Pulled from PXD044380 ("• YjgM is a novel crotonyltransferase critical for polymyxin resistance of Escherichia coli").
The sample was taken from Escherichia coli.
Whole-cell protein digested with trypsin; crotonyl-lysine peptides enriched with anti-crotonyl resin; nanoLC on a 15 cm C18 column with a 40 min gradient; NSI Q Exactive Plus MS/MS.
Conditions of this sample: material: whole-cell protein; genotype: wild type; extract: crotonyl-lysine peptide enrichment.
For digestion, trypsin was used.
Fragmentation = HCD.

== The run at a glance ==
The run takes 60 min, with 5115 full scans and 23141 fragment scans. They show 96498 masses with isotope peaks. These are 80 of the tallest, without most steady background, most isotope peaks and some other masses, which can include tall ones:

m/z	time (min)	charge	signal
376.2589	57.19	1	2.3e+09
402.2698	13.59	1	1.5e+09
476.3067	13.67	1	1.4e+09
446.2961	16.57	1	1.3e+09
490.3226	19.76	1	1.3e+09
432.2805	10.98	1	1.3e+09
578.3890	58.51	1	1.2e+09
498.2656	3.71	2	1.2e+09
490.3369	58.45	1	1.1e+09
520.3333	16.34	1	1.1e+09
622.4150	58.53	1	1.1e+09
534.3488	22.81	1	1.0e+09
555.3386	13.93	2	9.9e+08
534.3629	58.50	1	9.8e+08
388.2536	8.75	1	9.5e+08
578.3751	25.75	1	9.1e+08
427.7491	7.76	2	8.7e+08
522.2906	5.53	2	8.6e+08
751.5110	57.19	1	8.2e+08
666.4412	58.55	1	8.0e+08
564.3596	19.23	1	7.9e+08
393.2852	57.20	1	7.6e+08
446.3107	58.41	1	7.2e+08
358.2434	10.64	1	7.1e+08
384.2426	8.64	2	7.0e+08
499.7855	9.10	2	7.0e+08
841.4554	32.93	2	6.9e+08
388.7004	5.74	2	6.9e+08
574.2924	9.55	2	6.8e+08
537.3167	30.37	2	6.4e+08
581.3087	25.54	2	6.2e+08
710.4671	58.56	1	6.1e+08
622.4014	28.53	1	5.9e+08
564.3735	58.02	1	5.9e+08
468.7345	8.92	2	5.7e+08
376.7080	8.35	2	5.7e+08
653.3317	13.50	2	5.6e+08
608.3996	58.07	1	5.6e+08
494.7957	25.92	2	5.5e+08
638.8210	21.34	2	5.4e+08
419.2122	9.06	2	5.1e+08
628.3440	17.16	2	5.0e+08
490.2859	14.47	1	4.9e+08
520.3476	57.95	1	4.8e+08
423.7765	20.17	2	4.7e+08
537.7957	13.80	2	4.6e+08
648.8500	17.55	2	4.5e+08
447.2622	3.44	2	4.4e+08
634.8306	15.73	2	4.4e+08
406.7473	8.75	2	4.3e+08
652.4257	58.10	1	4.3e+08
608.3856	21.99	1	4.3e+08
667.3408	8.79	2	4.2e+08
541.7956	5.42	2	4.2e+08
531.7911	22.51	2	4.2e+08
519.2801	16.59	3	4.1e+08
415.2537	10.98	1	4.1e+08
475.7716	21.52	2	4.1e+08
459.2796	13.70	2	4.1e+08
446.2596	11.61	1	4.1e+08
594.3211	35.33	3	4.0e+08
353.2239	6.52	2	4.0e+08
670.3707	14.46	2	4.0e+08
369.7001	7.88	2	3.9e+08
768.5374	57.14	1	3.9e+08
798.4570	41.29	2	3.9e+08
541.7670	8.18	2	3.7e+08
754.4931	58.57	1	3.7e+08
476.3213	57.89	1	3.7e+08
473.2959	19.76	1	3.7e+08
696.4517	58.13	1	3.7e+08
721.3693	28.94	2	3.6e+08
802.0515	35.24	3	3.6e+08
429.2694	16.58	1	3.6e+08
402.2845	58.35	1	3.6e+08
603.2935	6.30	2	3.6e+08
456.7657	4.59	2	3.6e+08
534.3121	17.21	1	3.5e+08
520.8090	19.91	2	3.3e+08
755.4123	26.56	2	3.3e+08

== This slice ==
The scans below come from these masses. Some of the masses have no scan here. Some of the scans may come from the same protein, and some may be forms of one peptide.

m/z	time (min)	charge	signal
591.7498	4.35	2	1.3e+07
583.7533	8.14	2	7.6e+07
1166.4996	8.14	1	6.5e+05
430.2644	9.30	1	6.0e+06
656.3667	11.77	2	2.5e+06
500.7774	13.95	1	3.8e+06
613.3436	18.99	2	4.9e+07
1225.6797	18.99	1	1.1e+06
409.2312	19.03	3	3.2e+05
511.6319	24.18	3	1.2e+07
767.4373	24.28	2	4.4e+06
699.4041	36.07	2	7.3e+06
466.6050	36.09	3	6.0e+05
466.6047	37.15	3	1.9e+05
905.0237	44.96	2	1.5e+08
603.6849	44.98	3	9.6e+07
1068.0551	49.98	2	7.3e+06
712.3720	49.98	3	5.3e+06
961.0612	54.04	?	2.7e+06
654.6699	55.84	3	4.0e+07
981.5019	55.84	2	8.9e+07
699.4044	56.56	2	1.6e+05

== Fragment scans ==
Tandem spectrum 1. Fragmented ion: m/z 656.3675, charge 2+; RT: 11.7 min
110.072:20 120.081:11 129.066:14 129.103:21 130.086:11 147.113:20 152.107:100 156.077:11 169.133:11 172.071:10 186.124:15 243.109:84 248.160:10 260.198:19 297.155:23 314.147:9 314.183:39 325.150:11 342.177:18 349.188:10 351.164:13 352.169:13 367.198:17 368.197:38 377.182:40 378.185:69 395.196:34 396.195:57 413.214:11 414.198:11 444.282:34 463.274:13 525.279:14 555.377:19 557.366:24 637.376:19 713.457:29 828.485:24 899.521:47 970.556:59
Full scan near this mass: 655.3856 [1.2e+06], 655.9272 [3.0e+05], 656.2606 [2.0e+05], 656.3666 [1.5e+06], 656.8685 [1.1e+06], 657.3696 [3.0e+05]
Sequence: AGNVAADGVIK[Crotonyl]TK
How sure: 0.99
Source protein: Elongation factor Ts (tsf, P0A6P3)
Identified fragments: 129.066 = b(2), 129.103 = y(1)-H2O, 130.086 = y(1)-NH3, 147.113 = y(1), 172.071 = internal GN, 243.109 = b(3), 248.160 = y(2), 314.183 = a(4), 325.150 = b(4)-NH3, 342.177 = b(4), 413.214 = b(5), 444.282 = y(3), 557.366 = y(4), 713.457 = y(6), 828.485 = y(7), 899.521 = y(8), 970.556 = y(9)

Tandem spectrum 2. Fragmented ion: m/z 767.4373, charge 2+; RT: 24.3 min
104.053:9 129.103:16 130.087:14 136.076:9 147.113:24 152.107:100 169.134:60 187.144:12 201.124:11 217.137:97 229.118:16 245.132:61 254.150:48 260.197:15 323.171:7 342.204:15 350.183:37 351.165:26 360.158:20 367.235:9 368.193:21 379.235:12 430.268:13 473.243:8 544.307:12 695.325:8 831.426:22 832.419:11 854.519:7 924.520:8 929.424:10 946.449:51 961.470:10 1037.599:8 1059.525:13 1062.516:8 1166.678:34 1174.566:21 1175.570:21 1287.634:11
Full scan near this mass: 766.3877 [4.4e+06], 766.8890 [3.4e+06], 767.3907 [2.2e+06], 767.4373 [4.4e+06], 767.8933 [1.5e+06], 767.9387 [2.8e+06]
Sequence: LGK[Crotonyl]ELALQSGLAHK as its M+1 isotope
How sure: 0.40
Other possibilities: LTVELGRTRM[Oxidation]TIK (prob. 0.20)
The evidence is split between these peptides.
Source protein: Pyruvate kinase I (pykF, P0AD62), if the peptide is right
Identified fragments, taking the likeliest candidate: 129.103 = y(1)-H2O, 130.087 = y(1)-NH3, 147.113 = y(1), 367.235 = b(3), 924.520 = y(9), 1037.599 = y(10)

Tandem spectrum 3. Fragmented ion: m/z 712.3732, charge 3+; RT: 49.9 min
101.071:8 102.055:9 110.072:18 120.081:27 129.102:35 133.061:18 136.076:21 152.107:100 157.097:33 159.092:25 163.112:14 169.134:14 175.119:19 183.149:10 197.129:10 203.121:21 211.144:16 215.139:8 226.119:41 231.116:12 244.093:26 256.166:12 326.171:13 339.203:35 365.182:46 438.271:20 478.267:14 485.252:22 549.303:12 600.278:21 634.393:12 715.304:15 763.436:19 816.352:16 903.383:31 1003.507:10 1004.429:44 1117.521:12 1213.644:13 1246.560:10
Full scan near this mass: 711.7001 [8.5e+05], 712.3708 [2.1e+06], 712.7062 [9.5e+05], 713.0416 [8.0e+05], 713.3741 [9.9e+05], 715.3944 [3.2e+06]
Sequence: GVVPQLVK[Crotonyl]EITSTDDFYR
How sure: 0.99
Source protein: Pyruvate kinase I (pykF, P0AD62)
Identified fragments: 101.071 = immonium Q, 102.055 = immonium E, 120.081 = immonium F, 129.102 = a(2), 136.076 = immonium Y, 157.097 = b(2), 175.119 = y(1), 256.166 = b(3), 339.203 = internal PQL, 438.271 = internal VPQL, 485.252 = y(3), 600.278 = y(4), 634.393 = internal PQLVK[Crotonyl], 715.304 = y(5), 763.436 = internal PQLVK[Crotonyl]E, 816.352 = y(6), 903.383 = y(7), 1004.429 = y(8), 1117.521 = y(9), 1246.560 = y(10)

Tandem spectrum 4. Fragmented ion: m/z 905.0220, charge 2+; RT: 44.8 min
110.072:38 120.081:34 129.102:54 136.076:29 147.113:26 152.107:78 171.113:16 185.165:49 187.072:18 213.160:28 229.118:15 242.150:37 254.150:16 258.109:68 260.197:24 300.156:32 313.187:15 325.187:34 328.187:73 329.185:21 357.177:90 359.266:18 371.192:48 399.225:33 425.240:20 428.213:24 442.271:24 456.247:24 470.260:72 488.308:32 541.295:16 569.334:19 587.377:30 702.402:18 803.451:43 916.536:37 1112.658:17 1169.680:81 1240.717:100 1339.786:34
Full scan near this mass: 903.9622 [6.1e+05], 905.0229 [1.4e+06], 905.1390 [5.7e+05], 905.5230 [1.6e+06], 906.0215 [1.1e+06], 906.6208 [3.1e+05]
Sequence: VLDAAVAGK[Crotonyl]ITDVEVLK
How sure: 0.99
Source protein: Elongation factor Ts (tsf, P0A6P3)
Identified fragments: 129.102 = y(1)-H2O, 147.113 = y(1), 171.113 = internal AV, 185.165 = a(2), 187.072 = internal DA, 213.160 = b(2), 229.118 = internal LD, 242.150 = internal AAV, 254.150 = internal GK[Crotonyl], 258.109 = internal DAA, 260.197 = y(2), 300.156 = internal LDA, 313.187 = internal AAVA, 325.187 = internal AGK[Crotonyl], 328.187 = b(3), 357.177 = internal DAAV, 359.266 = y(3), 371.192 = internal LDAA, 399.225 = b(4), 470.260 = b(5), 488.308 = y(4), 569.334 = b(6), 587.377 = y(5), 702.402 = y(6), 803.451 = y(7), 916.536 = y(8), 1112.658 = y(9), 1169.680 = y(10), 1240.717 = y(11), 1339.786 = y(12)

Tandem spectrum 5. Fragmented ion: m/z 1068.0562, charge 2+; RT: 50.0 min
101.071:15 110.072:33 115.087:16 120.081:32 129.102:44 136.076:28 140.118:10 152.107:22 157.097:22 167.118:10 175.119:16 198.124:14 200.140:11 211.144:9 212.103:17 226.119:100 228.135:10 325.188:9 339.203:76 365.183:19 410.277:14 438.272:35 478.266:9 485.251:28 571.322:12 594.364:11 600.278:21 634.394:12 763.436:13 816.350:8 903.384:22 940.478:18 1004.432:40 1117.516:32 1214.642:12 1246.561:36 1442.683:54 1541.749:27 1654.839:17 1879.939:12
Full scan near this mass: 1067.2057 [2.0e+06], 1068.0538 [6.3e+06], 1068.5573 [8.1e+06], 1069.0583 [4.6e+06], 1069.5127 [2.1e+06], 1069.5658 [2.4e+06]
The same neutral mass as scan 3, in a different charge state and at about the same time. Shared peaks include that scan's y(1), y(3), y(4), y(6), y(7), y(8), y(9) and y(10).
Sequence: GVVPQLVK[Crotonyl]EITSTDDFYR
How sure: 0.99
Source protein: Pyruvate kinase I (pykF, P0AD62)
Identified fragments: 101.071 = immonium Q, 120.081 = immonium F, 129.102 = a(2), 136.076 = immonium Y, 157.097 = b(2), 175.119 = y(1), 198.124 = internal PQ-CO, 226.119 = internal PQ, 325.188 = internal VPQ, 339.203 = internal PQL, 438.272 = internal VPQL, 485.251 = y(3), 594.364 = b(6), 600.278 = y(4), 634.394 = internal PQLVK[Crotonyl], 763.436 = internal PQLVK[Crotonyl]E, 816.350 = y(6), 903.384 = y(7), 940.478 = y(15) 2+, 1004.432 = y(8), 1117.516 = y(9), 1246.561 = y(10), 1442.683 = y(11), 1541.749 = y(12), 1654.839 = y(13), 1879.939 = y(15)

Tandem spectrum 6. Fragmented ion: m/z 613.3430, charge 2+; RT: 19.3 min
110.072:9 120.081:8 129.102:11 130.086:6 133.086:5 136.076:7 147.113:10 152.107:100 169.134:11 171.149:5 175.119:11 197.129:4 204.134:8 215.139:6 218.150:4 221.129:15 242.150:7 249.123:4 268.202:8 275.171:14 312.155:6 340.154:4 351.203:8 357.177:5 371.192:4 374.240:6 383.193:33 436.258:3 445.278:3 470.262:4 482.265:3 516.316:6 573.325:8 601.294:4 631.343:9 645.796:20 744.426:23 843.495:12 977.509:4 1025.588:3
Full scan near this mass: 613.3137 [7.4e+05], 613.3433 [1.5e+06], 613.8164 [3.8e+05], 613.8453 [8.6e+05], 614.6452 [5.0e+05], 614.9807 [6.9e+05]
Sequence: ADK[Crotonyl]VLDAAVAGK
How sure: 0.90
Source protein: Elongation factor Ts (tsf, P0A6P3)
Identified fragments: 129.102 = y(1)-H2O, 130.086 = y(1)-NH3, 147.113 = y(1), 204.134 = y(2), 242.150 = internal AAV, 275.171 = y(3), 357.177 = internal DAAV, 371.192 = internal LDAA, 374.240 = y(4), 383.193 = b(3), 445.278 = y(5), 482.265 = b(4), 516.316 = y(6), 631.343 = y(7), 744.426 = y(8), 843.495 = y(9)

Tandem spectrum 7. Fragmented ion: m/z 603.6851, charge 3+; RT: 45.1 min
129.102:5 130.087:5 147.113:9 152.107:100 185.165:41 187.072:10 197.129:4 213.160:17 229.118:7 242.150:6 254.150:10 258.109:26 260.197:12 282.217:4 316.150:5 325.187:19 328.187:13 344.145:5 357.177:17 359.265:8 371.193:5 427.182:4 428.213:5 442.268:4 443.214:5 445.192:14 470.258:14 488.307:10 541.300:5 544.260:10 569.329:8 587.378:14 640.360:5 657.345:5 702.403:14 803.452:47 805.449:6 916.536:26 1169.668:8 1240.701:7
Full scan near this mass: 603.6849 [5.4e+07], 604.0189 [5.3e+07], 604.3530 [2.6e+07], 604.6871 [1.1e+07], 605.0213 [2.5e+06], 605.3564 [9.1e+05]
The same neutral mass as scan 4, in a different charge state and at about the same time. The peaks in common include scan 4's y(2), y(3), y(4), y(5), y(6), y(7), y(8) and y(10).
Sequence: VLDAAVAGK[Crotonyl]ITDVEVLK
How sure: 0.99
Source protein: Elongation factor Ts (tsf, P0A6P3)
Identified fragments: 129.102 = y(1)-H2O, 130.087 = y(1)-NH3, 147.113 = y(1), 185.165 = a(2), 187.072 = internal DA, 213.160 = b(2), 229.118 = internal LD, 242.150 = internal AAV, 254.150 = internal GK[Crotonyl], 258.109 = internal DAA, 260.197 = y(2), 316.150 = internal TDV, 325.187 = internal AGK[Crotonyl], 328.187 = b(3), 344.145 = internal DVE, 357.177 = internal DAAV, 359.265 = y(3), 371.193 = internal LDAA, 442.268 = a(5), 443.214 = internal DVEV, 445.192 = internal TDVE, 470.258 = b(5), 488.307 = y(4), 569.329 = b(6), 587.378 = y(5), 640.360 = b(7), 702.403 = y(6), 803.452 = y(7), 916.536 = y(8), 1169.668 = y(10)

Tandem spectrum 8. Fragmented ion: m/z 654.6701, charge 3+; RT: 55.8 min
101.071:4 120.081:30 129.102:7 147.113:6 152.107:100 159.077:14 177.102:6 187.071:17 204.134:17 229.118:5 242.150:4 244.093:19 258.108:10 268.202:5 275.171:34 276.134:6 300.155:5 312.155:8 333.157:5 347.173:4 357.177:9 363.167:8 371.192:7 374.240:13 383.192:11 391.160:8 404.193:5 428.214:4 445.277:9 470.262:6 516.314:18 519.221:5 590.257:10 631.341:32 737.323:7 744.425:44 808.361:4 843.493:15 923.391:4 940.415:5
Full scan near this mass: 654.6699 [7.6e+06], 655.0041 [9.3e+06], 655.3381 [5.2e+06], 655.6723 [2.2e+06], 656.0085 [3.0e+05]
Against scan 6, this peptide measures about 736.32 Da heavier. Shared peaks include scan 6's y(2), y(3), y(4), y(5), y(6), y(7), y(8) and y(9).
Sequence: DAGFQAFADK[Crotonyl]VLDAAVAGK
How sure: 0.99
Source protein: Elongation factor Ts (tsf, P0A6P3)
Identified fragments: 101.071 = immonium Q, 120.081 = immonium F, 129.102 = y(1)-H2O, 147.113 = y(1), 159.077 = a(2), 187.071 = b(2), 204.134 = y(2), 229.118 = internal LD, 242.150 = internal AAV, 244.093 = b(3), 258.108 = internal DAA, 275.171 = y(3), 276.134 = internal FQ, 300.155 = internal LDA, 312.155 = internal DK[Crotonyl], 333.157 = internal GFQ, 347.173 = internal FQA, 357.177 = internal DAAV, 363.167 = a(4), 371.192 = internal LDAA, 374.240 = y(4), 383.192 = internal ADK[Crotonyl], 391.160 = b(4), 404.193 = internal AGFQ, 445.277 = y(5), 516.314 = y(6), 519.221 = b(5), 590.257 = b(6), 631.341 = y(7), 737.323 = b(7), 744.425 = y(8), 808.361 = b(8), 843.493 = y(9), 923.391 = b(9)

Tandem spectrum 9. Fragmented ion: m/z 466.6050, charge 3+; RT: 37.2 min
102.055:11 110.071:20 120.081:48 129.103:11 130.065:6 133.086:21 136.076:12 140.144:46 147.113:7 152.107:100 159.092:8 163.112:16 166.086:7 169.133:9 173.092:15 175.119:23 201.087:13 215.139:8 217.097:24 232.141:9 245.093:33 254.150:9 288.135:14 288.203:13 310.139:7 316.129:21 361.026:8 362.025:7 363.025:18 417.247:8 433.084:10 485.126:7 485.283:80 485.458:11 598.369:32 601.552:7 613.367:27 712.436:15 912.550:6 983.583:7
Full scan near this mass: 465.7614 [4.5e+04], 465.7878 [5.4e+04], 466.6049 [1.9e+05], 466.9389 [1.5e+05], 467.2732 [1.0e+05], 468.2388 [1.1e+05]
Sequence: AEITASLVK[Crotonyl]ELR
How sure: 0.99
Source protein: Elongation factor Ts (tsf, P0A6P3)
Identified fragments: 102.055 = immonium E, 173.092 = a(2), 175.119 = y(1), 201.087 = b(2), 288.203 = y(2), 417.247 = y(3), 613.367 = y(4), 712.436 = y(5), 912.550 = y(7), 983.583 = y(8)

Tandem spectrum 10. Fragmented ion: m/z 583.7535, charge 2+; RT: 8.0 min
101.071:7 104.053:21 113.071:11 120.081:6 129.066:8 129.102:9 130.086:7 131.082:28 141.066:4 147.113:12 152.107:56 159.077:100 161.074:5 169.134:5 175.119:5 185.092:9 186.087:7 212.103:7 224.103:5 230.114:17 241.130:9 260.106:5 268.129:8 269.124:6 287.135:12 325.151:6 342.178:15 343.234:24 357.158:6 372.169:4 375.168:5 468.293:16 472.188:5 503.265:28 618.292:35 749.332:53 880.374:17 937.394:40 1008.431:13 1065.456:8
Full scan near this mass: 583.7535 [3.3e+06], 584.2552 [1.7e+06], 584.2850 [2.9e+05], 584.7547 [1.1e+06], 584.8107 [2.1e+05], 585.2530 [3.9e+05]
Sequence: TGAGMMDC[Carbamidomethyl]K[Crotonyl]K
How sure: 0.99
Source protein: Elongation factor Ts (tsf, P0A6P3)
Identified fragments: 101.071 = internal GA-CO, 104.053 = immonium M, 129.066 = internal GA, 129.102 = y(1)-H2O, 130.086 = y(1)-NH3, 131.082 = a(2), 141.066 = b(2)-H2O, 147.113 = y(1), 159.077 = b(2), 186.087 = internal GAG, 212.103 = b(3)-H2O, 230.114 = b(3), 260.106 = internal AGM, 269.124 = b(4)-H2O, 287.135 = b(4), 343.234 = y(2), 357.158 = internal C[Carbamidomethyl]K[Crotonyl], 375.168 = y(5) 2+, 472.188 = internal DC[Carbamidomethyl]K[Crotonyl], 503.265 = y(3), 618.292 = y(4), 749.332 = y(5), 880.374 = y(6), 937.394 = y(7), 1008.431 = y(8), 1065.456 = y(9)

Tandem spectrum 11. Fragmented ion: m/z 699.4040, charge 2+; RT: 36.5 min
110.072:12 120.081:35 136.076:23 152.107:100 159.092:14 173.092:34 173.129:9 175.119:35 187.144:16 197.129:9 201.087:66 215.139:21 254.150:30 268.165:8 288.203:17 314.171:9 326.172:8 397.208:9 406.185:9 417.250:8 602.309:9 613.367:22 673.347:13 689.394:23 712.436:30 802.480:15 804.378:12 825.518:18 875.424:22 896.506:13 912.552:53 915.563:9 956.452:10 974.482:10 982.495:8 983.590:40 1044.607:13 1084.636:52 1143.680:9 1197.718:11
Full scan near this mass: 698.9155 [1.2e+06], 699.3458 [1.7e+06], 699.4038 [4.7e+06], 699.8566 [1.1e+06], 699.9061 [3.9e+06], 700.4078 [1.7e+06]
The same neutral mass as scan 9, at another charge. Recurring here: scan 9's b(2), y(1), y(2), y(3), y(4), y(5), y(7) and y(8).
Sequence: AEITASLVK[Crotonyl]ELR
How sure: 0.99
Source protein: Elongation factor Ts (tsf, P0A6P3)
Identified fragments: 173.092 = a(2), 175.119 = y(1), 187.144 = internal IT-CO, 197.129 = internal IT-H2O, 201.087 = b(2), 215.139 = internal IT, 288.203 = y(2), 314.171 = b(3), 326.172 = internal K[Crotonyl]E, 397.208 = b(4)-H2O, 417.250 = y(3), 613.367 = y(4), 712.436 = y(5), 825.518 = y(6), 912.552 = y(7), 983.590 = y(8), 1084.636 = y(9), 1197.718 = y(10)

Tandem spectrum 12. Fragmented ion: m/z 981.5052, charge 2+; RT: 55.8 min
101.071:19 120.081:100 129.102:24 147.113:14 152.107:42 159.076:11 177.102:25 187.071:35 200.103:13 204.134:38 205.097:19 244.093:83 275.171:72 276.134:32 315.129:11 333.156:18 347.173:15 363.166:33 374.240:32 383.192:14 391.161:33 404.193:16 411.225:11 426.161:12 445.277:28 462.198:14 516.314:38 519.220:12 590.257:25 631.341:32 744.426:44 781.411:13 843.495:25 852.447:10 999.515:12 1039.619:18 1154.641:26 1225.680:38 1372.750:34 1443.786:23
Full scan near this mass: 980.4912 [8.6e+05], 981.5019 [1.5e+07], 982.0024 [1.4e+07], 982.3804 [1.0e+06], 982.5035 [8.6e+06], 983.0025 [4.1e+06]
The same neutral mass as scan 8, at another charge and at about the same time. The peaks in common include that scan's y(2), y(3), y(4), y(5), y(6), y(7), y(8) and y(9).
Sequence: DAGFQAFADK[Crotonyl]VLDAAVAGK
How sure: 0.99
Source protein: Elongation factor Ts (tsf, P0A6P3)
Identified fragments: 101.071 = immonium Q, 120.081 = immonium F, 129.102 = y(1)-H2O, 147.113 = y(1), 159.076 = a(2), 177.102 = internal GF-CO, 187.071 = b(2), 200.103 = internal QA, 204.134 = y(2), 205.097 = internal GF, 244.093 = b(3), 275.171 = y(3), 276.134 = internal FQ, 333.156 = internal GFQ, 347.173 = internal FQA, 363.166 = a(4), 374.240 = y(4), 383.192 = internal ADK[Crotonyl], 391.161 = b(4), 404.193 = internal AGFQ, 411.225 = internal DK[Crotonyl]V, 445.277 = y(5), 516.314 = y(6), 519.220 = b(5), 590.257 = b(6), 631.341 = y(7), 744.426 = y(8), 843.495 = y(9), 1039.619 = y(10), 1154.641 = y(11), 1225.680 = y(12), 1372.750 = y(13), 1443.786 = y(14)

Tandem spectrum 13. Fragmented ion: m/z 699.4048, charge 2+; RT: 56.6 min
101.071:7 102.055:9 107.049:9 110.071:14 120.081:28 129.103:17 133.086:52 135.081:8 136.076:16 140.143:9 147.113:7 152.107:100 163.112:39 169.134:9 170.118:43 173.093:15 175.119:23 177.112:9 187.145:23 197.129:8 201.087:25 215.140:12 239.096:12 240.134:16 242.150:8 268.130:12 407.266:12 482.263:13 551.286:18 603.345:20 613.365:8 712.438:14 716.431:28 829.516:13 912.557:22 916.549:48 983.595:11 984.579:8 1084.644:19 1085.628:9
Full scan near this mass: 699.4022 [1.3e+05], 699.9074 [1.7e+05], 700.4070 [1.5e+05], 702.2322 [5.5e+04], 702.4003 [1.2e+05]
The same precursor as scan 11, but 20 min later. Recurring here: scan 11's b(2), y(1), y(4), y(5), y(7), y(8) and y(9).
Sequence: AEITASLVK[Crotonyl]ELR
How sure: 0.99
Source protein: Elongation factor Ts (tsf, P0A6P3)
Identified fragments: 102.055 = immonium E, 173.093 = a(2), 175.119 = y(1), 201.087 = b(2), 603.345 = b(11)-H2O 2+, 613.365 = y(4), 712.438 = y(5), 912.557 = y(7), 983.595 = y(8), 1084.644 = y(9)

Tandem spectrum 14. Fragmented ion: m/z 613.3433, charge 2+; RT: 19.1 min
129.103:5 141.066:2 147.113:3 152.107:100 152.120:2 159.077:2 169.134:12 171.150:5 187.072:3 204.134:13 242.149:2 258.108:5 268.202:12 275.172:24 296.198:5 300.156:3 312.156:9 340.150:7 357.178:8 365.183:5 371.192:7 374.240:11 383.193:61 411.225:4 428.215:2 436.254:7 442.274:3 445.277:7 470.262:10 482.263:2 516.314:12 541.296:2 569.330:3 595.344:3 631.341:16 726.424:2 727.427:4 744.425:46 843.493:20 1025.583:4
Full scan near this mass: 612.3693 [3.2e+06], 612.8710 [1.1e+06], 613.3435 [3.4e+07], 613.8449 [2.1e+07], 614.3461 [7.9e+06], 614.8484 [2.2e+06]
The same precursor as scan 6 and at about the same time. Recurring here: scan 6's y(2), y(3), y(4), y(5), y(6), y(7), y(8) and y(9).
Sequence: ADK[Crotonyl]VLDAAVAGK
How sure: 0.90
Source protein: Elongation factor Ts (tsf, P0A6P3)
Identified fragments: 129.103 = y(1)-H2O, 147.113 = y(1), 159.077 = a(2), 187.072 = b(2), 204.134 = y(2), 242.149 = internal AAV, 258.108 = internal DAA, 268.202 = internal K[Crotonyl]V-CO, 275.172 = y(3), 296.198 = internal K[Crotonyl]V, 300.156 = internal LDA, 312.156 = internal DK[Crotonyl], 357.178 = internal DAAV, 365.183 = b(3)-H2O, 371.192 = internal LDAA, 374.240 = y(4), 383.193 = b(3), 411.225 = internal DK[Crotonyl]V, 445.277 = y(5), 482.263 = b(4), 516.314 = y(6), 595.344 = b(5), 631.341 = y(7), 744.425 = y(8), 843.493 = y(9)

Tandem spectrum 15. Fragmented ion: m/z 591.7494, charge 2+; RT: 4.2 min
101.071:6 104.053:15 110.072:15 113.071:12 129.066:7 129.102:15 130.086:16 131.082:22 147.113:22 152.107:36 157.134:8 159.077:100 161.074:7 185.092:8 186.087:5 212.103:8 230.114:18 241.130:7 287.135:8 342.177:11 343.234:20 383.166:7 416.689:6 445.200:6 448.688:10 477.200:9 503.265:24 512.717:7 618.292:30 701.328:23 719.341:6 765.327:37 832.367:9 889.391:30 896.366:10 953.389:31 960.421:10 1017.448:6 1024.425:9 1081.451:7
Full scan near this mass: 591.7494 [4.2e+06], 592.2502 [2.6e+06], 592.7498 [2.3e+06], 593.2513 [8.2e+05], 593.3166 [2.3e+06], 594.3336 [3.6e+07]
Relative to scan 10, the neutral mass is about 15.99 Da heavier. The peaks in common include scan 10's b(2), b(3), b(4), y(1), y(2), y(3) and y(4). Moved by the same mass, divided by the ion's charge: scan 10's y(5) to 765.327, y(5) 2+ to 383.166, y(6) to 896.366, y(7) to 953.389, y(8) to 1024.425.
Sequence: TGAGMM[Oxidation]DC[Carbamidomethyl]K[Crotonyl]K
How sure: 0.90
Other possibilities: TGAGM[Oxidation]MDC[Carbamidomethyl]K[Crotonyl]K (prob. 0.05)
The peaks do not settle the modification site.
Source protein: Elongation factor Ts (tsf, P0A6P3)
Identified fragments, taking the likeliest candidate: 101.071 = internal GA-CO, 104.053 = immonium M, 129.066 = internal GA, 129.102 = y(1)-H2O, 130.086 = y(1)-NH3, 131.082 = a(2), 147.113 = y(1), 159.077 = b(2), 186.087 = internal GAG, 212.103 = b(3)-H2O, 230.114 = b(3), 287.135 = b(4), 343.234 = y(2), 383.166 = y(5) 2+, 416.689 = y(6)-CH4SO 2+, 445.200 = y(7)-CH4SO 2+, 448.688 = y(6) 2+, 477.200 = y(7) 2+, 503.265 = y(3), 512.717 = y(8) 2+, 618.292 = y(4), 701.328 = y(5)-CH4SO, 765.327 = y(5), 832.367 = y(6)-CH4SO, 889.391 = y(7)-CH4SO, 896.366 = y(6), 953.389 = y(7), 1017.448 = y(9)-CH4SO, 1024.425 = y(8), 1081.451 = y(9)

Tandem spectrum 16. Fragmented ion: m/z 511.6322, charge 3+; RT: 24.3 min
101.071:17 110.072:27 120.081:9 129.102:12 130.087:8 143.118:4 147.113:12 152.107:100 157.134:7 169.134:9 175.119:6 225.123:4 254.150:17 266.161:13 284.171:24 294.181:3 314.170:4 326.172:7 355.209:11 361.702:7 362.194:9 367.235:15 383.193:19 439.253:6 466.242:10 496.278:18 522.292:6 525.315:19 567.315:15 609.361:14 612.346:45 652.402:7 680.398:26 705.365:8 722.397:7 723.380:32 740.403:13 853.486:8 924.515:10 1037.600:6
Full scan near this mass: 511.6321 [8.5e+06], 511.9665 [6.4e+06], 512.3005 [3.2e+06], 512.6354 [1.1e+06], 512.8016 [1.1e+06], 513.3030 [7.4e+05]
Sequence: LGK[Crotonyl]ELALQSGLAHK
How sure: 0.99
Source protein: Pyruvate kinase I (pykF, P0AD62)
Identified fragments: 101.071 = immonium Q, 110.072 = immonium H, 129.102 = y(1)-H2O, 130.087 = y(1)-NH3, 143.118 = a(2), 147.113 = y(1), 254.150 = internal GK[Crotonyl], 266.161 = y(2)-H2O, 284.171 = y(2), 314.170 = internal ELA, 326.172 = internal K[Crotonyl]E, 355.209 = y(3), 361.702 = y(7)-H2O 2+, 362.194 = y(7)-NH3 2+, 367.235 = b(3), 383.193 = internal GK[Crotonyl]E, 439.253 = internal K[Crotonyl]EL, 496.278 = b(4), 525.315 = y(5), 609.361 = b(5), 612.346 = y(6), 652.402 = a(6), 680.398 = b(6), 722.397 = y(7)-H2O, 723.380 = y(7)-NH3, 740.403 = y(7), 853.486 = y(8), 924.515 = y(9), 1037.600 = y(10)

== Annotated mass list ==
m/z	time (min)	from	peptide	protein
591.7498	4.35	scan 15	TGAGMM[Oxidation]DC[Carbamidomethyl]K[Crotonyl]K (site uncertain)	tsf
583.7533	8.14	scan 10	TGAGMMDC[Carbamidomethyl]K[Crotonyl]K	tsf
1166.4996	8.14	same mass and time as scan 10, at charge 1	TGAGMMDC[Carbamidomethyl]K[Crotonyl]K	tsf
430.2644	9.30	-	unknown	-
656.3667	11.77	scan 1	AGNVAADGVIK[Crotonyl]TK	tsf
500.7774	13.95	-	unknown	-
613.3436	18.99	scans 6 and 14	ADK[Crotonyl]VLDAAVAGK	tsf
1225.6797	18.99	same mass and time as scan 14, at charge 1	ADK[Crotonyl]VLDAAVAGK	tsf
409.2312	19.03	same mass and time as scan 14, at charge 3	ADK[Crotonyl]VLDAAVAGK	tsf
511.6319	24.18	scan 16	LGK[Crotonyl]ELALQSGLAHK	pykF
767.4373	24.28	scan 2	LGK[Crotonyl]ELALQSGLAHK as its M+1 isotope (only a guess)	pykF, if the peptide is right
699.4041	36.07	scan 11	AEITASLVK[Crotonyl]ELR	tsf
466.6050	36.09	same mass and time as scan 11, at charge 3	AEITASLVK[Crotonyl]ELR	tsf
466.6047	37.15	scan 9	AEITASLVK[Crotonyl]ELR	tsf
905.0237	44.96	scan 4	VLDAAVAGK[Crotonyl]ITDVEVLK	tsf
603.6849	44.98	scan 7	VLDAAVAGK[Crotonyl]ITDVEVLK	tsf
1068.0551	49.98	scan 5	GVVPQLVK[Crotonyl]EITSTDDFYR	pykF
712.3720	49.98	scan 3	GVVPQLVK[Crotonyl]EITSTDDFYR	pykF
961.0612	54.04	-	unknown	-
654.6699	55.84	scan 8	DAGFQAFADK[Crotonyl]VLDAAVAGK	tsf
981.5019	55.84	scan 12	DAGFQAFADK[Crotonyl]VLDAAVAGK	tsf
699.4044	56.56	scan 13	AEITASLVK[Crotonyl]ELR	tsf

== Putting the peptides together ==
- Scans 1, 4, 6, 7, 8, 9, 10, 11, 12, 13, 14 and 15: 6 peptides of Elongation factor Ts (tsf, P0A6P3). These scans cover residues 2-13, 16-25, 53-65 and 86-112 of its 283 residues.
- Scans 3, 5 and 16: 2 peptides of Pyruvate kinase I (pykF, P0AD62). These scans cover residues 414-445 of its 470 residues. Scan 2 may belong here too.